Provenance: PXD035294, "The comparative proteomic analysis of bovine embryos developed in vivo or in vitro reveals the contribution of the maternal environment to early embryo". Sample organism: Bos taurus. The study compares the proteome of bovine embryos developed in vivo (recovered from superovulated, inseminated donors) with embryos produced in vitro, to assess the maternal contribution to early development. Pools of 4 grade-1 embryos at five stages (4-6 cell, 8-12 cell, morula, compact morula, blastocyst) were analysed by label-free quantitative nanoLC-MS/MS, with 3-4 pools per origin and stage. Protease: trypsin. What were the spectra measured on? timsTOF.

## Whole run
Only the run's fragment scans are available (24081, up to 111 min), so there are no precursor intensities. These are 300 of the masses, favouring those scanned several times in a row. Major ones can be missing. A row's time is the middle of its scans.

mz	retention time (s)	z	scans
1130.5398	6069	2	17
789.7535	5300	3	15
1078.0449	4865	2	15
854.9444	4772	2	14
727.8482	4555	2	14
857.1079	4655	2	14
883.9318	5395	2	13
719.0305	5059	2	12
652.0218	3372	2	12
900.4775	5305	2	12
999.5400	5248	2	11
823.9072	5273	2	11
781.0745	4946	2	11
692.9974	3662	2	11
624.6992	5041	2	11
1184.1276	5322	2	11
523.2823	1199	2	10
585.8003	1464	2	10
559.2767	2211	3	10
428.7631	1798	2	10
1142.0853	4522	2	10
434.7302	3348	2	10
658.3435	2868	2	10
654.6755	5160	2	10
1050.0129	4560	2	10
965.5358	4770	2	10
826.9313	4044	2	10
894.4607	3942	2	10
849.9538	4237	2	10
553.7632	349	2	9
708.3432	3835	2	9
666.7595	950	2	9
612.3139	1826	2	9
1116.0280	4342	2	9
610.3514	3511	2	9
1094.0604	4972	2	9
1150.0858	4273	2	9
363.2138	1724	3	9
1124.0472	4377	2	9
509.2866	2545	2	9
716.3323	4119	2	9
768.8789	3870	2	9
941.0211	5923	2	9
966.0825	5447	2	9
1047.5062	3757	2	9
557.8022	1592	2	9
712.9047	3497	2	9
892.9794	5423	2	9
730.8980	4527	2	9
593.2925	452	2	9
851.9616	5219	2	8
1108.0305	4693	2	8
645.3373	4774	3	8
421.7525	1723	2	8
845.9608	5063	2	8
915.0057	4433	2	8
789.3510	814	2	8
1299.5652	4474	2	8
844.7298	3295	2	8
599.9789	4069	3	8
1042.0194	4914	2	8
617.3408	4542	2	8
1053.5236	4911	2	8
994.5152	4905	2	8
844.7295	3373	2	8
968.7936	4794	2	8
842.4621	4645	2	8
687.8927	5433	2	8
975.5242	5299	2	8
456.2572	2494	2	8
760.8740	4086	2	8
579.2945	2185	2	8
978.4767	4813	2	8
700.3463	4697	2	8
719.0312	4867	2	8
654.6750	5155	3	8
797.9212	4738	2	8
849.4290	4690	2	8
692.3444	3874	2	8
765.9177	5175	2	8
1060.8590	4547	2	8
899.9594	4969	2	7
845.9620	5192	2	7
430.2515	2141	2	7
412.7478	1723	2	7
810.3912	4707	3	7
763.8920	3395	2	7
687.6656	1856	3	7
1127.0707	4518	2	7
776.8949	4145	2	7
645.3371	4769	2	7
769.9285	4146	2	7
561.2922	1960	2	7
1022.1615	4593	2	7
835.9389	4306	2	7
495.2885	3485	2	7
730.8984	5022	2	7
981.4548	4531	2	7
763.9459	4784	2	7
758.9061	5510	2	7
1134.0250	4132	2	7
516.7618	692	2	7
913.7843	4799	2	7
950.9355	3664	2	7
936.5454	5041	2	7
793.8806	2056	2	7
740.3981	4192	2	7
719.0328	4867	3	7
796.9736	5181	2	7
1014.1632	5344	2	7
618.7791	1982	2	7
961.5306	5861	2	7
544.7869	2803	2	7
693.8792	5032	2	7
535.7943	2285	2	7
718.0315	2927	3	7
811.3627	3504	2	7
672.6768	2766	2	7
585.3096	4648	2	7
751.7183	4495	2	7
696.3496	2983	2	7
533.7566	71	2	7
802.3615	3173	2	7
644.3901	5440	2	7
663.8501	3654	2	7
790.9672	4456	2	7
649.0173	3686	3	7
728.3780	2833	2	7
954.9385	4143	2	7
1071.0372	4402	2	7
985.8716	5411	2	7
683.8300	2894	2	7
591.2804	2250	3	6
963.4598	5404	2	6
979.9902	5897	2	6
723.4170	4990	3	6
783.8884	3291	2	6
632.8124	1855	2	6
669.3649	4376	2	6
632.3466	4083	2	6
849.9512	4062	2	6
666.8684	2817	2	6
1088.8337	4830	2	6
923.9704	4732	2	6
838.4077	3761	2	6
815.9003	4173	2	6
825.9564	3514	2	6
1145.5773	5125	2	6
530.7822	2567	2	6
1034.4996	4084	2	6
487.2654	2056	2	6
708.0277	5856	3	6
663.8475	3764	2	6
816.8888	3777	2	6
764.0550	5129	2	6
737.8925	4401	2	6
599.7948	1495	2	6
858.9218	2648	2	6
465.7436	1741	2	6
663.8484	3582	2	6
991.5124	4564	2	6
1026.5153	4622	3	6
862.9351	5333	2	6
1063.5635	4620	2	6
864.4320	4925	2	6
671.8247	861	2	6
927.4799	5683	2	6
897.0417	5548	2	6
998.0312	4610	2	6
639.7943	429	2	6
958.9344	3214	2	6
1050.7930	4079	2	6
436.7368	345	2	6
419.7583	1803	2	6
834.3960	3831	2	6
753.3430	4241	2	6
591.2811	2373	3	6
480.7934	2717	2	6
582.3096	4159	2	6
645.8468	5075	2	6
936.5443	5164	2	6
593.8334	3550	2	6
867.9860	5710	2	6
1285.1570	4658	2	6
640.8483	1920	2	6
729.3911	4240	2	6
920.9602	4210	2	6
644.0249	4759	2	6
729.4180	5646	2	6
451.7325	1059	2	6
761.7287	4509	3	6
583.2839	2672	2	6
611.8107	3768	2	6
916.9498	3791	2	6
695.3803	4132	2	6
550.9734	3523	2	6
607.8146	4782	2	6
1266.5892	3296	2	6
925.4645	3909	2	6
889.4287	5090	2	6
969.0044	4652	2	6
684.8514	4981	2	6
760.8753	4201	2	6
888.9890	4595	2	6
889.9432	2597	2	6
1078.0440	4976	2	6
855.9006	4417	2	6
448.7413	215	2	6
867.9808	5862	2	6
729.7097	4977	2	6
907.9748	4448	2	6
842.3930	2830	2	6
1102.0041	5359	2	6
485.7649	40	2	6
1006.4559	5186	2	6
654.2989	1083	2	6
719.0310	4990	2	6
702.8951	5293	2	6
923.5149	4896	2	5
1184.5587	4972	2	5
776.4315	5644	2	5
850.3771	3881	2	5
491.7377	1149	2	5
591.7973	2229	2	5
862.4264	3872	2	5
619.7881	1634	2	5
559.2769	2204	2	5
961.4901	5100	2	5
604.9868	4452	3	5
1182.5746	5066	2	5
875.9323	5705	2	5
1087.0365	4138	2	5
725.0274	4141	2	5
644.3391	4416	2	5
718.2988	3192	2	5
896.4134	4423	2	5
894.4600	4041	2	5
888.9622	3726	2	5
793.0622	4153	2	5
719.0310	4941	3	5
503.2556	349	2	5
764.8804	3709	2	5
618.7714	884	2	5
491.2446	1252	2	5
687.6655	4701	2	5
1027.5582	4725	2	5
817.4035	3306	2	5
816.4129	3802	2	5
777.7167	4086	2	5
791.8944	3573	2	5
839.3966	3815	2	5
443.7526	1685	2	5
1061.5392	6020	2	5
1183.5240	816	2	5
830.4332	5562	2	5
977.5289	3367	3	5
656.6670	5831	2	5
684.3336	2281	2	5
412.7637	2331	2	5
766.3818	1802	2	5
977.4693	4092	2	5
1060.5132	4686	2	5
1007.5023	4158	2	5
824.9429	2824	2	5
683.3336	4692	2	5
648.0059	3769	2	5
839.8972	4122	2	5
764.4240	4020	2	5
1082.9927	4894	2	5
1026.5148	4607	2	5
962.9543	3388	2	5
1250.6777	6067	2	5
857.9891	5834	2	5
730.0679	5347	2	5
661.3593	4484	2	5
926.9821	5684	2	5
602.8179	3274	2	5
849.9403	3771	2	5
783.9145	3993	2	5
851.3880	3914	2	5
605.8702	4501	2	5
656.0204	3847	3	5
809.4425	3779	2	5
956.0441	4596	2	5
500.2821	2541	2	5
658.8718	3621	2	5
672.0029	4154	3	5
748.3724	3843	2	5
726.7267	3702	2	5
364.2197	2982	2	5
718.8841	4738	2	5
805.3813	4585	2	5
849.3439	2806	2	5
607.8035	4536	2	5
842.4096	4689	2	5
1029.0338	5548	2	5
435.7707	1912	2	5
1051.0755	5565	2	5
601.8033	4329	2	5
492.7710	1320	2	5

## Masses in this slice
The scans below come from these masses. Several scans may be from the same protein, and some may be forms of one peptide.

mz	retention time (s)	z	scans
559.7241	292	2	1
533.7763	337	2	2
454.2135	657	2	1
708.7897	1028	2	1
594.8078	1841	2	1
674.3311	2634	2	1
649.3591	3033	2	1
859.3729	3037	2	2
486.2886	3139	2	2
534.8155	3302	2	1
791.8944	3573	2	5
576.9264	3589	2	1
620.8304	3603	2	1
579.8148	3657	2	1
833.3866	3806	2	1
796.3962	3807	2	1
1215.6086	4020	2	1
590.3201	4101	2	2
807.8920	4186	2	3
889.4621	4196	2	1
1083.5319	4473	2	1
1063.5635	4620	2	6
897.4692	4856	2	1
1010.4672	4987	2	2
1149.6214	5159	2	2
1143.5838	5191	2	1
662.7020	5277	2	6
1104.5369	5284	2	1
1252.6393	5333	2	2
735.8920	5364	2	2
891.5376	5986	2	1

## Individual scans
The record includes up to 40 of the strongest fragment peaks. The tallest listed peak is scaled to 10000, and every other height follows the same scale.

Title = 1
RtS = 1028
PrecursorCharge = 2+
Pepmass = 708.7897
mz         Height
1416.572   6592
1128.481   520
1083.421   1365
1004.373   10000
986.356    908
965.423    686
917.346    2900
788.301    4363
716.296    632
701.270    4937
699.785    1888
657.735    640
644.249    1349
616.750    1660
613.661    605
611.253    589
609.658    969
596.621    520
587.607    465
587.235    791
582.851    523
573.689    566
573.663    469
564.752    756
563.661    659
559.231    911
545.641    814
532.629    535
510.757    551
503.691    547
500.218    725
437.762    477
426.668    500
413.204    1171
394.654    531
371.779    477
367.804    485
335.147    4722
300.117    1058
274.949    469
Interpretation: (ac)-AADISESGGHDC(cam)R [99%]
Annotated peaks: 300.117 b3, 335.147 y2, 394.654 y7++, 413.204 b4, 559.231 y10++, 587.235 y4, 611.253 b6-H2O, 616.750 y11++, 644.249 y5, 699.785 prec-H2O++, 701.270 y6, 716.296 b7, 788.301 y7, 917.346 y8, 986.356 y9-H2O, 1004.373 y9, 1416.572 prec

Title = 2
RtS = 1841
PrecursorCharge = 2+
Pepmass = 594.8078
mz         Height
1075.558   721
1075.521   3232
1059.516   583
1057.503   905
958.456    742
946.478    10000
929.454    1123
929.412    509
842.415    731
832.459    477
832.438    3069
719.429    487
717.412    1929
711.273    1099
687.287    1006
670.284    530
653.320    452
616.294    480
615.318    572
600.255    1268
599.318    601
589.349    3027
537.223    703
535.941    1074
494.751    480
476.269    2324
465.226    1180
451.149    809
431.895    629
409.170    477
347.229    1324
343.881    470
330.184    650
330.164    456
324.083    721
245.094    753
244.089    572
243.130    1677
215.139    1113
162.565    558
Interpretation: LENDQIESLK [99%]
Annotated peaks: 215.139 a2, 243.130 b2, 244.089 int(EN), 330.164 int(IES), 347.229 y3, 465.226 y8-NH3++, 476.269 y4, 589.349 y5, 600.255 b5, 717.412 y6, 832.438 y7, 929.412 b8, 929.454 y8-NH3, 946.478 y8, 1057.503 y9-H2O, 1075.521 y9

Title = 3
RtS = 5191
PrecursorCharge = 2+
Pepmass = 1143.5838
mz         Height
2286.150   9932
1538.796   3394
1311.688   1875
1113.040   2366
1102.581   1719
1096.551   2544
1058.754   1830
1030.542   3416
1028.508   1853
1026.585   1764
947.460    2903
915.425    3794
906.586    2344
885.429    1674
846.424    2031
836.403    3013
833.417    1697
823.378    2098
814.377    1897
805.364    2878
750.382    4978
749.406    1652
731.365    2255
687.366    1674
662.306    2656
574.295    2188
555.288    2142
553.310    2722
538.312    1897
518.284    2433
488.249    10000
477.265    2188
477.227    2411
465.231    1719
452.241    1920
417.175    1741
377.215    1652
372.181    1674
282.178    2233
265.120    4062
Interpretation: TYLVSGQPLADIITYYPPM(ox)K [90%]
Annotated peaks: 265.120 b2, 282.178 int(PLA), 372.181 int(VSGQ), 477.265 b4, 488.249 y4, 731.365 b7-H2O, 814.377 y6, 833.417 y14++, 846.424 b8, 915.425 y7, 1028.508 y8, 1030.542 b10, 2286.150 prec

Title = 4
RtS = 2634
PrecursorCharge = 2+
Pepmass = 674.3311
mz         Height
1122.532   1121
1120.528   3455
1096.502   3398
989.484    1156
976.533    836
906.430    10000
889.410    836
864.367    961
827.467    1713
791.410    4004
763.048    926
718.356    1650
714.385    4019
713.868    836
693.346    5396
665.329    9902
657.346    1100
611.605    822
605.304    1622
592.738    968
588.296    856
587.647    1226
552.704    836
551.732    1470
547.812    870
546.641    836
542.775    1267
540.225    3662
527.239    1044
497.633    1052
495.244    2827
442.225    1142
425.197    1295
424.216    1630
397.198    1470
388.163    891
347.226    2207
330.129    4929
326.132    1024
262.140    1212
Interpretation: QVDVDVSEELSK [90%]
Annotated peaks: 326.132 b3-NH3, 330.129 int(DVD), 347.226 y3, 424.216 b4-H2O, 425.197 b4-NH3, 442.225 b4, 540.225 b5-NH3, 605.304 y5, 665.329 prec-H2O++, 791.410 y7, 889.410 y8-NH3, 906.430 y8, 1096.502 b10-H2O, 1120.528 y10

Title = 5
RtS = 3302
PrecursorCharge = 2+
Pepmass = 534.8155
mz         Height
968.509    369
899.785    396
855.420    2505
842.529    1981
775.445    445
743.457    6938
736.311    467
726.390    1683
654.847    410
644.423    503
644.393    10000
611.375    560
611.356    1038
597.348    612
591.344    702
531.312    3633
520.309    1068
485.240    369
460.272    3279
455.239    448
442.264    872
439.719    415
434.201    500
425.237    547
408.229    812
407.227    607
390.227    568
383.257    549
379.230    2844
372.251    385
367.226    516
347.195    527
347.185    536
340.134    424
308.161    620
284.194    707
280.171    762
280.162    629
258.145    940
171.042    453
Interpretation: EPVVLALAEK [99%]
Annotated peaks: 258.145 y2-H2O, 284.194 int(VLA), 308.161 b3-H2O, 347.195 y3, 407.227 b4-H2O, 425.237 b4, 442.264 y4-H2O, 460.272 y4, 520.309 b5-H2O, 531.312 y5, 591.344 b6-H2O, 644.393 y6, 743.457 y7, 842.529 y8

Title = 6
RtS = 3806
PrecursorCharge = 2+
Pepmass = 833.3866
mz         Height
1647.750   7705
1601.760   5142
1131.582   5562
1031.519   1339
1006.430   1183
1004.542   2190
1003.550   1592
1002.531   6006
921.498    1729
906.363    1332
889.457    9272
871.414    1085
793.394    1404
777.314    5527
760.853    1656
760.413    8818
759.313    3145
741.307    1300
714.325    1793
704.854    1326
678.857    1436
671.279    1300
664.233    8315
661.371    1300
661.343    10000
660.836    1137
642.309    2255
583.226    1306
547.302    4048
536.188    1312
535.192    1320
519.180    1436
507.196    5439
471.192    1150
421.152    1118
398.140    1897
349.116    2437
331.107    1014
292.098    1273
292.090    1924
Interpretation: ELLTC(cam)C(cam)EEGKGEIK [30%]; ELLTC(cam)C(cam)EEGKGELK [30%]; anything else [40%]
Annotated peaks for the leading candidate: 759.313 b6-H2O, 760.413 y7, 777.314 b6, 889.457 y8, 906.363 b7

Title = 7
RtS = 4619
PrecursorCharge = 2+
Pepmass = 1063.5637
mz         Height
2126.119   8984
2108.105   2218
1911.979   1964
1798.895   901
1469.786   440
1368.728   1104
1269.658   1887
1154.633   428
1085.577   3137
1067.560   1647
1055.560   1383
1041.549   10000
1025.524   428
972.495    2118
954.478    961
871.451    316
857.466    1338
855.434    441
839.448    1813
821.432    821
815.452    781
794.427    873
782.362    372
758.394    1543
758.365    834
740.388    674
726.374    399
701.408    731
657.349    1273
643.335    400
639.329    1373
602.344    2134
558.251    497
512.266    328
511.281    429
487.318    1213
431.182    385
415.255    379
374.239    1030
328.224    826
Interpretation: TILSNQTVDIPENVDINLK [99%]
Annotated peaks: 328.224 b3, 374.239 y3, 415.255 b4, 431.182 int(SNQT), 487.318 y4, 511.281 b5-H2O, 512.266 b5-NH3, 602.344 y5, 639.329 b6-H2O, 657.349 b6, 701.408 y6, 726.374 y13-H2O++, 740.388 b7-H2O, 758.394 b7, 815.452 y7, 839.448 b8-H2O, 857.466 b8, 954.478 b9-H2O, 972.495 b9, 1041.549 y9, 1067.560 b10-H2O, 1085.577 b10, 1154.633 y10, 1269.658 y11, 1368.728 y12, 1469.786 y13, 1798.895 y16, 1911.979 y17, 2126.119 prec

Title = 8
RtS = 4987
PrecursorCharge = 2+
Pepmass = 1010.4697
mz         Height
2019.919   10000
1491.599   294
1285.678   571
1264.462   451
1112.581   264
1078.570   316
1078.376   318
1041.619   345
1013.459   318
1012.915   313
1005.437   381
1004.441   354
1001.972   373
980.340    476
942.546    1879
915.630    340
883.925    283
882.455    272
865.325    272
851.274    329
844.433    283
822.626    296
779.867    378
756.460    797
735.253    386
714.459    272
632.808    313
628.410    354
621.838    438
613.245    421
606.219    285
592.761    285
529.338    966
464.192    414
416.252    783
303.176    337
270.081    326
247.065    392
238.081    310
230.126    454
Interpretation: M(ox)NSQEEDEVWQVIIGAR [99%]
Annotated peaks: 303.176 y3, 416.252 y4, 529.338 y5, 606.219 b5, 628.410 y6, 735.253 b6, 756.460 y7, 942.546 y8, 1001.972 prec-NH3++, 1041.619 y9, 1078.376 b9, 1264.462 b10, 1285.678 y11, 1491.599 b12, 2019.919 prec

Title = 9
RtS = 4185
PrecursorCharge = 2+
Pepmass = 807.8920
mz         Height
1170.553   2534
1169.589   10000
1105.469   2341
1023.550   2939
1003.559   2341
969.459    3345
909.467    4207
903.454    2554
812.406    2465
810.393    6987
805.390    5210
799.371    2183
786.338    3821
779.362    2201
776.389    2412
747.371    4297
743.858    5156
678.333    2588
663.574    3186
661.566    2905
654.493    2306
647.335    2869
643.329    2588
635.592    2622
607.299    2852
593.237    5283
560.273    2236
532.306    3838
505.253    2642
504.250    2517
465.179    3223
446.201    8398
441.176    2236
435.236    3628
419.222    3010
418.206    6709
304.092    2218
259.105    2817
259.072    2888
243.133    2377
Interpretation: GAM(ox)GIM(ox)LVYDITNGK [99%]
Annotated peaks: 418.206 a5, 419.222 y4, 446.201 b5, 465.179 int(M(ox)GIM(ox)), 532.306 y5, 593.237 b6, 647.335 y6, 743.858 y13++, 799.371 prec-NH3++, 805.390 b8, 810.393 y7, 909.467 y8, 1169.589 y10

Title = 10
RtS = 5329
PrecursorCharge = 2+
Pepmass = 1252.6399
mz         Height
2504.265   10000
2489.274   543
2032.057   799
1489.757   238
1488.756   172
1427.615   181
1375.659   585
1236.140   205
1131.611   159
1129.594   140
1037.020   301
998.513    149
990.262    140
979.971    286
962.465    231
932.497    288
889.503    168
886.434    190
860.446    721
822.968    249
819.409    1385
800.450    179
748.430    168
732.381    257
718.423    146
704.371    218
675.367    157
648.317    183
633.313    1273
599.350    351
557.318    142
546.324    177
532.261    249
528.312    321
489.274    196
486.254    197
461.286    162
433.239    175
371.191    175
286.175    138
Interpretation: FLTALAQDGVINEEAISVTELDR [90%]
Annotated peaks: 286.175 int(LTA), 433.239 b4, 528.312 b5-H2O, 532.261 y4, 546.324 b5, 599.350 b6-H2O, 633.313 y5, 732.381 y6, 819.409 y7, 860.446 b8, 932.497 y8, 979.971 y18++, 998.513 b10-H2O, 1375.659 y12, 1488.756 y13, 1489.757 y13 13C, 2504.265 prec

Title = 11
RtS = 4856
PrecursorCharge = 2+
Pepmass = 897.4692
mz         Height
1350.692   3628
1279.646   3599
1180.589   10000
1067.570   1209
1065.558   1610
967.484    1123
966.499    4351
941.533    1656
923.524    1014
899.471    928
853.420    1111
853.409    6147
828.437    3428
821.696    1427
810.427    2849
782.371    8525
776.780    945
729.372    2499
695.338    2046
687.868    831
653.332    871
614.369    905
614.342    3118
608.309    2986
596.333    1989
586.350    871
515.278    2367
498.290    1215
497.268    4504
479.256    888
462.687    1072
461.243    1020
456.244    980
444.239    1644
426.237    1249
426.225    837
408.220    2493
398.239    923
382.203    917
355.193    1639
Interpretation: ATASLAVDVIASSFGQTR [99%]
Annotated peaks: 426.237 b5-H2O, 444.239 b5, 461.243 y4, 497.268 b6-H2O, 515.278 b6, 586.350 a7, 596.333 b7-H2O, 608.309 y5, 614.342 b7, 695.338 y6, 729.372 b8, 782.371 y7, 810.427 b9-H2O, 828.437 b9, 853.420 y8, 923.524 b10-H2O, 941.533 b10, 966.499 y9, 1065.558 y10, 1180.589 y11, 1279.646 y12, 1350.692 y13

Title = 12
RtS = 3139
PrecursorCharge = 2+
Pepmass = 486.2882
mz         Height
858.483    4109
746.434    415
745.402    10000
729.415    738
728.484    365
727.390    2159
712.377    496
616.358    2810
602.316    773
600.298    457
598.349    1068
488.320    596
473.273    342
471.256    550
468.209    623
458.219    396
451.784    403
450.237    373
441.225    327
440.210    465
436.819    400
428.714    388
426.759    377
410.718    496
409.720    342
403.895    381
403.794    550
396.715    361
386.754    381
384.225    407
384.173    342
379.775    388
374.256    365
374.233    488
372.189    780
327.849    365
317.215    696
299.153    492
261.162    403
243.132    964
Interpretation: LLEELGGIK [99%]
Annotated peaks: 243.132 int(LE), 317.215 y3, 374.233 y4, 598.349 b5, 616.358 y6, 712.377 b7, 727.390 y7-H2O, 745.402 y7, 858.483 y8

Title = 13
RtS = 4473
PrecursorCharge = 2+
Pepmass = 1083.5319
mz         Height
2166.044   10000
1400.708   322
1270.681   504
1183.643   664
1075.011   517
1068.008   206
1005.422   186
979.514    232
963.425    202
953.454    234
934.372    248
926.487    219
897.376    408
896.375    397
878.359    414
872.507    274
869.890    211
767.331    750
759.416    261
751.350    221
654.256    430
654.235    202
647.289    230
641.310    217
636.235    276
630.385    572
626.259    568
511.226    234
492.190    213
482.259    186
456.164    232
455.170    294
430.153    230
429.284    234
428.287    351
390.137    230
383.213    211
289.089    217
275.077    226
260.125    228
Interpretation: C(cam)AGTTYLESPVDLETTPLAK [90%]
Annotated peaks: 289.089 b3, 390.137 b4, 428.287 y4, 626.259 a6, 630.385 y6, 636.235 b6-H2O, 654.256 b6, 759.416 y7, 767.331 b7, 872.507 y8, 878.359 b8-H2O, 896.375 b8, 897.376 b8 13C, 1075.011 prec-NH3++, 1183.643 y11, 1270.681 y12, 2166.044 prec

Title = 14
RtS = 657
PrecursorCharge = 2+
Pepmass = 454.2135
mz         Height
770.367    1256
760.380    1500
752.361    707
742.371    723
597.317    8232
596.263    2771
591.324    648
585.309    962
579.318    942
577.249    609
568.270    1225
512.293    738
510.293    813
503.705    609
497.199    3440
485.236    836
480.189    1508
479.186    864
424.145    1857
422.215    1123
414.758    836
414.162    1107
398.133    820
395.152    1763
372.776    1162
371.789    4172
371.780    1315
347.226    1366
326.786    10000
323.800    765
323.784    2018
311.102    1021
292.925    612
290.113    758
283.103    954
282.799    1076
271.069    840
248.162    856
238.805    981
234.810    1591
Interpretation: M(ox)YSYVTK [99%]
Annotated peaks: 248.162 y2, 311.102 b2, 347.226 y3, 398.133 b3, 414.162 int(YSY), 422.215 prec-CH4SO++, 497.199 b4-CH4SO, 510.293 y4, 579.318 y5-H2O, 596.263 b5-CH4SO, 597.317 y5, 742.371 y6-H2O, 760.380 y6

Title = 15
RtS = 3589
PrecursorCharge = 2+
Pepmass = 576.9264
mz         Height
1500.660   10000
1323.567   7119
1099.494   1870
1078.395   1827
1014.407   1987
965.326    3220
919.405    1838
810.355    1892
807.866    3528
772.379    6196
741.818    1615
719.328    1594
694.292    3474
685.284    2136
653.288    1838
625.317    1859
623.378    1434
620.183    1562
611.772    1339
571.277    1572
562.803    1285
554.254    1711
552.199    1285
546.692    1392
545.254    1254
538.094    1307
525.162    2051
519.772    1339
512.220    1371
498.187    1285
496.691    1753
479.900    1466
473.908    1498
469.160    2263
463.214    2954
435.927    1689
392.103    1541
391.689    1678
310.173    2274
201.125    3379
Interpretation: not identified

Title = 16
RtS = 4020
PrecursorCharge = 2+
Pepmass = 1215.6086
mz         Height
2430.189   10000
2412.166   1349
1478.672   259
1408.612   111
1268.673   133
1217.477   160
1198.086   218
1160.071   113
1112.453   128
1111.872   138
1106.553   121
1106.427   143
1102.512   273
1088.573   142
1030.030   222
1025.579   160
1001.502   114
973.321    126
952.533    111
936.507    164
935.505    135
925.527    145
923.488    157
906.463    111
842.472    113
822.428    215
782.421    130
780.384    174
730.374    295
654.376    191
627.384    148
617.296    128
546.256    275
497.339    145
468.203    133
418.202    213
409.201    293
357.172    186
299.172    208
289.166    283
Interpretation: ILANLEQGLAEDGTTSSIAQENR [90%]
Annotated peaks: 289.166 y2, 418.202 y3, 546.256 y4, 617.296 y5, 654.376 b6, 730.374 y6, 782.421 b7, 822.428 b8-NH3, 935.505 b9-NH3, 952.533 b9, 1102.512 y21++, 1106.553 y10, 1478.672 y14, 2430.189 prec

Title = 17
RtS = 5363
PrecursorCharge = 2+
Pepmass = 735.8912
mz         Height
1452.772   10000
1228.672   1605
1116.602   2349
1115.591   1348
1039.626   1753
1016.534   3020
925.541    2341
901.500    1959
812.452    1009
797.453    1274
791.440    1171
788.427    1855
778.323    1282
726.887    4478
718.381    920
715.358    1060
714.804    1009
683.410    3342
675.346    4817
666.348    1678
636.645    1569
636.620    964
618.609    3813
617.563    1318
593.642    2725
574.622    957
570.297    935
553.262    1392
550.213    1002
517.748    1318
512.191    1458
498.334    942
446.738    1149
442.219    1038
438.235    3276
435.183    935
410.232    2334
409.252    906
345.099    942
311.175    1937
Interpretation: QGGLVDLLWDGGLK [90%]
Annotated peaks: 438.235 b5-NH3, 553.262 b6-NH3, 570.297 b6, 666.348 b7-NH3, 675.346 y6, 726.887 prec-H2O++, 788.427 y7, 901.500 y8, 1016.534 y9, 1115.591 y10, 1228.672 y11

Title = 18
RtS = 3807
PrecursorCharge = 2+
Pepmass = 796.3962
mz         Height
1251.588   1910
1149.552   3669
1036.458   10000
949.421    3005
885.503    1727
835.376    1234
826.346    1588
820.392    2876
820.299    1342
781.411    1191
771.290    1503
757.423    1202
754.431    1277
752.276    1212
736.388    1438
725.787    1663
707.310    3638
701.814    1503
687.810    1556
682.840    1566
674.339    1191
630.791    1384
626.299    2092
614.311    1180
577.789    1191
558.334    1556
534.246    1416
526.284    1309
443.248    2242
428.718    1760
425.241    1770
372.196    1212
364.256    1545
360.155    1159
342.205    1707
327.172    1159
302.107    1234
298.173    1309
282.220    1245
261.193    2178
Interpretation: VELTLSELQDM(ox)AAR [90%]
Annotated peaks: 342.205 b3, 425.241 b4-H2O, 443.248 b4, 707.310 y6, 820.392 y7, 885.503 b8, 1036.458 y9, 1149.552 y10

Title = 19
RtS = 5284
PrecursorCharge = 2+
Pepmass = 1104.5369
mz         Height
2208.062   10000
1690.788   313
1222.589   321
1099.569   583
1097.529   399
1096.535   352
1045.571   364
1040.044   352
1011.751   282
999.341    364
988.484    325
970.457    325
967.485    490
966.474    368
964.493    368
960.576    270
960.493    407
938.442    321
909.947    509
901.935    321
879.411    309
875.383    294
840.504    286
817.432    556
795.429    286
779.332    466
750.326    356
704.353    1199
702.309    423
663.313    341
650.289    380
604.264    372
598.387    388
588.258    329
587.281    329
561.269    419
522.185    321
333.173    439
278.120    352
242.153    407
Interpretation: EFLQSGPDLQEFISGNLADK [90%]
Annotated peaks: 333.173 y3, 587.281 b5-H2O, 588.258 b5-NH3, 704.353 y7, 817.432 y8, 909.947 y17++, 964.493 y9, 966.474 y18++, 970.457 b9-NH3, 1040.044 y19++, 1097.529 b10-H2O, 1690.788 y16, 2208.062 prec

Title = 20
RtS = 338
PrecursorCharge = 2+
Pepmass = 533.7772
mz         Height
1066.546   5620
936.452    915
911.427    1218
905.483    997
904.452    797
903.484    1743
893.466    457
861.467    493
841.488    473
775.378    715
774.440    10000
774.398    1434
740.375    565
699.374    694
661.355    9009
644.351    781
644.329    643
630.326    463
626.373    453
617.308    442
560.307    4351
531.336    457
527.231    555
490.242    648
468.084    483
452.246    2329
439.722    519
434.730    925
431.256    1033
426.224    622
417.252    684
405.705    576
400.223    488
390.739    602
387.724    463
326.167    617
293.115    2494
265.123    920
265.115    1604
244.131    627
Interpretation: YEITEQRK [99%]
Annotated peaks: 265.115 a2, 293.115 b2, 387.724 y6++, 452.246 y7++, 560.307 y4, 644.329 y5-NH3, 661.355 y5, 774.440 y6, 903.484 y7, 1066.546 prec

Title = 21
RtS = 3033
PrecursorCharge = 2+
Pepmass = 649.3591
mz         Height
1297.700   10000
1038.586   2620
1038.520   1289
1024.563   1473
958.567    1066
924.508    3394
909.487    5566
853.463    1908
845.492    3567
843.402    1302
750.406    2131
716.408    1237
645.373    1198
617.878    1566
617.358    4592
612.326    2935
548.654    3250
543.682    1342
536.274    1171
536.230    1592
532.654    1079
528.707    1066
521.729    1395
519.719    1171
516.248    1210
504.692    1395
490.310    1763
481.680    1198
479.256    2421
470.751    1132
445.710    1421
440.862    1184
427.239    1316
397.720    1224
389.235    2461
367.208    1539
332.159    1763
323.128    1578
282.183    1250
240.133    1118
Interpretation: M(ox)LLAHVDLIEK [99%]
Annotated peaks: 389.235 y3, 427.239 y7++, 617.358 y5, 716.408 y6, 853.463 y7, 909.487 b8, 924.508 y8, 958.567 b9-CH4SO, 1297.700 prec

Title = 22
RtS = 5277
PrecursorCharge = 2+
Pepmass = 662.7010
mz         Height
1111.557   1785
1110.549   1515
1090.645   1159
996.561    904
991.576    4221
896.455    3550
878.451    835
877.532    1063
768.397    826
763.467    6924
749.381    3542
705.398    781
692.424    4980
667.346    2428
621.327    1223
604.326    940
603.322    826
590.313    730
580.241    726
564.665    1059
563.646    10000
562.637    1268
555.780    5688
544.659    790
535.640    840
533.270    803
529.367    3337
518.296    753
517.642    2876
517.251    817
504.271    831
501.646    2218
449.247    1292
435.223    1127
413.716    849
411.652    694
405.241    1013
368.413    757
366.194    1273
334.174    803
Interpretation: not identified

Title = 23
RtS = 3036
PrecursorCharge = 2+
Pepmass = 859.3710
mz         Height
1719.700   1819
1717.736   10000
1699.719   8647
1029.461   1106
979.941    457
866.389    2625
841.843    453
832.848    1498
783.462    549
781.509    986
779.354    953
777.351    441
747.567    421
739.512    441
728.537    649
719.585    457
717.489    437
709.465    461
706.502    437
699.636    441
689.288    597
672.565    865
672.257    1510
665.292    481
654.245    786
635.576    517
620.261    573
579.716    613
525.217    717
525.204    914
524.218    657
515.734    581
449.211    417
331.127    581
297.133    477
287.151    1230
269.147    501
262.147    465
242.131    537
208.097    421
Interpretation: QWGSTEYSTWTESR [90%]
Annotated peaks: 262.147 y2, 287.151 a2, 297.133 b2-H2O, 665.292 y11-NH3++, 672.257 b6-NH3, 689.288 b6, 779.354 y6, 866.389 y7, 1029.461 y8

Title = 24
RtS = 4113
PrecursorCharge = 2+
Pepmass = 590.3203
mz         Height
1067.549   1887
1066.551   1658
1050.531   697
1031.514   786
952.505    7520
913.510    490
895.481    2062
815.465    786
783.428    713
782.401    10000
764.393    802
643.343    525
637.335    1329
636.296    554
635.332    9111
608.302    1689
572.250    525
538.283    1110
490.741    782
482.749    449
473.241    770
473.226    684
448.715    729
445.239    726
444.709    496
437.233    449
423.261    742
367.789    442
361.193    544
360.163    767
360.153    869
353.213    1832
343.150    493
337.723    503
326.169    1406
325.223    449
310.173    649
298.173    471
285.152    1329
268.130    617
Interpretation: INGIFPDIYK [99%]
Annotated peaks: 268.130 b3-NH3, 285.152 b3, 310.173 y2, 326.169 int(PDI), 360.153 int(FPD), 423.261 y3, 538.283 y4, 635.332 y5, 764.393 y6-H2O, 782.401 y6, 895.481 y7, 952.505 y8, 1066.551 y9, 1067.549 y9 13C

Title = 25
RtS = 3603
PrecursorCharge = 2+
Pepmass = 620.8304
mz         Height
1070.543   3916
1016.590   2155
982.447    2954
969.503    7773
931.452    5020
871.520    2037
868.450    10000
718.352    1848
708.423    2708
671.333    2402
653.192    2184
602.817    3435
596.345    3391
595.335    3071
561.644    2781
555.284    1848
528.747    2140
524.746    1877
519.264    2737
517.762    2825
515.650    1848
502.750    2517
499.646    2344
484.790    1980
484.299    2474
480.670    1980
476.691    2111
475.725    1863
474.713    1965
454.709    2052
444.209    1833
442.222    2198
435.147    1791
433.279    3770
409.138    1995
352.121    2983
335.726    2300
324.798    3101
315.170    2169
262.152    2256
Interpretation: GLTTC(cam)LYTALK [99%]
Annotated peaks: 595.335 y5, 708.423 y6, 868.450 y7, 969.503 y8, 1070.543 y9

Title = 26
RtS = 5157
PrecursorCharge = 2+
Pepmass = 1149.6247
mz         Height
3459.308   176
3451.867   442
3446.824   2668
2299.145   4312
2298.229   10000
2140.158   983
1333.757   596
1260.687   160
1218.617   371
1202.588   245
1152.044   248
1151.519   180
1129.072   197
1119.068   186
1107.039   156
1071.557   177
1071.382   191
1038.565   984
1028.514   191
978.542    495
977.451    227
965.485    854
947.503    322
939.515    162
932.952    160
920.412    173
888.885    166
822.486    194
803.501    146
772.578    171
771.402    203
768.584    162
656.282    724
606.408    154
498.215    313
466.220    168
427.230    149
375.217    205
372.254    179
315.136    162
Interpretation: ASPSPTDPIVPVVPIGPPPTGFR [90%]
Annotated peaks: 656.282 b7, 771.402 y7, 965.485 b10, 978.542 y19++, 1038.565 y10, 1260.687 b13, 1333.757 y13, 2140.158 y21, 2298.229 prec

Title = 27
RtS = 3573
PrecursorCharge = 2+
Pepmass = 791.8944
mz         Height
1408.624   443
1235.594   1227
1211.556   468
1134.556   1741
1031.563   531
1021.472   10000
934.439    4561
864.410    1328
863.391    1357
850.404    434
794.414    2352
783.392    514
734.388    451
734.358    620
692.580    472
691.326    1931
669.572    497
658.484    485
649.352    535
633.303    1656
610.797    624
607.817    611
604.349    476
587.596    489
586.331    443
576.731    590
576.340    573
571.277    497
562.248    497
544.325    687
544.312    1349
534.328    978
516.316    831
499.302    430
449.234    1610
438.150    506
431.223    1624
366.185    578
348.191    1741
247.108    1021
Interpretation: ALYTLSAETEELSR [90%]
Annotated peaks: 348.191 b3, 431.223 b4-H2O, 449.234 b4, 544.312 b5-H2O, 633.303 y5, 649.352 b6, 691.326 y12-NH3++, 734.358 y6, 783.392 prec-NH3++, 863.391 y7, 934.439 y8, 1021.472 y9, 1134.556 y10, 1235.594 y11

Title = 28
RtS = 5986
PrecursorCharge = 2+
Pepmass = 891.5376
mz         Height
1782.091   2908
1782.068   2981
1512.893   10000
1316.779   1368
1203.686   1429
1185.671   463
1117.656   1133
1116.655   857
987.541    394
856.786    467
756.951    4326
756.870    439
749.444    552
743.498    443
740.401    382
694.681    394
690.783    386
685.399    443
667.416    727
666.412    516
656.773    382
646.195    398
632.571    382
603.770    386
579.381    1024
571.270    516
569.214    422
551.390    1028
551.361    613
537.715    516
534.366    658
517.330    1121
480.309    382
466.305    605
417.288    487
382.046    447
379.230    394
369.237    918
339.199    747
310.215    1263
Interpretation: VGLPVLSPEFLLTGVLK [90%]
Annotated peaks: 517.330 y5, 551.390 a6, 579.381 b6, 666.412 b7, 743.498 y7, 756.951 y14++, 1116.655 y10, 1117.656 y10 13C, 1185.671 y11-H2O, 1203.686 y11, 1316.779 y12, 1512.893 y14, 1782.068 prec

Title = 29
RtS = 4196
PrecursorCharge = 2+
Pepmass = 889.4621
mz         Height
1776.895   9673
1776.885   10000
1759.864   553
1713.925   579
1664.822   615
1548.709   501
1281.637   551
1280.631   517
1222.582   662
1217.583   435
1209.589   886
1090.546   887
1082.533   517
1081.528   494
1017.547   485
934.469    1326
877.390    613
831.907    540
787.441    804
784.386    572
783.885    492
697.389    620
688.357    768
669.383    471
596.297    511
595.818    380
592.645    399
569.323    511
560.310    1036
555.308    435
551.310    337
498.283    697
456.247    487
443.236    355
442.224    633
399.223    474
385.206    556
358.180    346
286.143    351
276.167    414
Interpretation: IVGDLAQFM(ox)VQNGLTR [99%]
Annotated peaks: 276.167 y2, 385.206 b4, 498.283 b5, 551.310 b6-H2O, 560.310 y5, 569.323 b6, 596.297 y10-H2O++, 669.383 a7, 688.357 y12-H2O++, 697.389 b7, 787.441 y7, 934.469 y8, 1081.528 y9, 1082.533 y9 13C, 1090.546 b10, 1209.589 y10, 1280.631 y11, 1281.637 y11 13C, 1548.709 y14-NH3, 1664.822 y15

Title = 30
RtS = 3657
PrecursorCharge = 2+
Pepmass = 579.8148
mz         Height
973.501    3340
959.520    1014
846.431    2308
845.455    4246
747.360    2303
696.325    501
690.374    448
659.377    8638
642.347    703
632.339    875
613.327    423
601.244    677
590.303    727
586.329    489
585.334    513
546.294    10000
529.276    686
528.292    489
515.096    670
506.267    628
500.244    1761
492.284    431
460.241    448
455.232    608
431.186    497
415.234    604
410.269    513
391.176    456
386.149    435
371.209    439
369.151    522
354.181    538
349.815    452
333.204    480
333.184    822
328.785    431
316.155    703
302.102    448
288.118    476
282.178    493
Interpretation: ALEWIGGISGR [90%]
Annotated peaks: 500.244 b4, 546.294 y6, 585.334 a5, 613.327 b5, 642.347 y7-NH3, 659.377 y7, 845.455 y8

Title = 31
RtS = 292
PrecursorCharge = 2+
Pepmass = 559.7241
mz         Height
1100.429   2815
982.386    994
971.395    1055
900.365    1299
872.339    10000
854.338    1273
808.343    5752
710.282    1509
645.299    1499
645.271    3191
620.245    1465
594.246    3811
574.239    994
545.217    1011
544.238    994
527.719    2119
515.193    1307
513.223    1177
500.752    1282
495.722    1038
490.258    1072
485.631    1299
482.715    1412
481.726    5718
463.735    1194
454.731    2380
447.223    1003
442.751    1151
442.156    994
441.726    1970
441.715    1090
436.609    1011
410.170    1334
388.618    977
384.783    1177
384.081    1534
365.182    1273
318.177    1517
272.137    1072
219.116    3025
Interpretation: M(ox)VYDM(ox)ENGK [99%]
Annotated peaks: 219.116 a2, 318.177 y3, 410.170 b3, 447.223 y4, 594.246 y5, 808.343 y7-CH4SO, 854.338 y7-H2O, 872.339 y7, 971.395 y8

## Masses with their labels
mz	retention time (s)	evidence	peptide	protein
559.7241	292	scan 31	M(ox)VYDM(ox)ENGK	NCSTN
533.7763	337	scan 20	YEITEQRK	RPL6
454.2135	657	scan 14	M(ox)YSYVTK	ESD
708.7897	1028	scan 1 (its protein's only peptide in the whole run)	(ac)-AADISESGGHDC(cam)R	DENR (rests on one peptide)
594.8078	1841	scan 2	LENDQIESLK	MARS1
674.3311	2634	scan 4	QVDVDVSEELSK	AKAP12
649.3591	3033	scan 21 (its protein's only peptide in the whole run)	M(ox)LLAHVDLIEK	POLR2L (rests on one peptide)
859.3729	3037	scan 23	QWGSTEYSTWTESR	NCSTN
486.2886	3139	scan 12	LLEELGGIK	ALDH4A1
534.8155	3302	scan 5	EPVVLALAEK	AKR1A1
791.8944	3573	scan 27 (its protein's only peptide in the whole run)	ALYTLSAETEELSR	CAMSAP3 (rests on one peptide)
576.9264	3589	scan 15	no label	-
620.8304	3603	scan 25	GLTTC(cam)LYTALK	PIWIL3
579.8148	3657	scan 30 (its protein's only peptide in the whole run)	ALEWIGGISGR	Ig heavy chain variable region (A0A6B9SBI1) (rests on one peptide)
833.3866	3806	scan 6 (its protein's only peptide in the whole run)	ELLTC(cam)C(cam)EEGKGEIK (only a guess)	TRIO, if the peptide is right (rests on one peptide)
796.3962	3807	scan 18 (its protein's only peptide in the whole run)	VELTLSELQDM(ox)AAR	PPP1R13B (rests on one peptide)
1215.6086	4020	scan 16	ILANLEQGLAEDGTTSSIAQENR	TRAPPC12
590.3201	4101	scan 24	INGIFPDIYK	ENPP1
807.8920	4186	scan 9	GAM(ox)GIM(ox)LVYDITNGK	RAB10
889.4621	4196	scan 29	IVGDLAQFM(ox)VQNGLTR	PC
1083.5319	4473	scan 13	C(cam)AGTTYLESPVDLETTPLAK	MRPS17
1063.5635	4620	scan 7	TILSNQTVDIPENVDINLK	RPL9
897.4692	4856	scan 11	ATASLAVDVIASSFGQTR	ARG2
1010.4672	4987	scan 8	M(ox)NSQEEDEVWQVIIGAR	DIABLO
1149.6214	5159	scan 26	ASPSPTDPIVPVVPIGPPPTGFR	PC
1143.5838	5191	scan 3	TYLVSGQPLADIITYYPPM(ox)K	PTGES2
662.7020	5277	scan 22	no label	-
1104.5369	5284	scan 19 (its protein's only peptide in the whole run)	EFLQSGPDLQEFISGNLADK	LIAS (rests on one peptide)
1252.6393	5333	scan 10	FLTALAQDGVINEEAISVTELDR	PDCD6IP
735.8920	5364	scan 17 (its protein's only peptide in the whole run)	QGGLVDLLWDGGLK	GPAT4 (rests on one peptide)
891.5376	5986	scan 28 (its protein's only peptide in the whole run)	VGLPVLSPEFLLTGVLK	MDC1 (rests on one peptide)

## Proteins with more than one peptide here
- Scans 23 and 31: 2 peptides of Nicastrin (NCSTN, F1MT12). These scans cover residues 399-407 and 695-708 of its 773 residues.
- Scans 26 and 29: 2 peptides of Pyruvate carboxylase, mitochondrial (PC, Q29RK2). These scans cover residues 520-542 and 913-928 of its 1178 residues.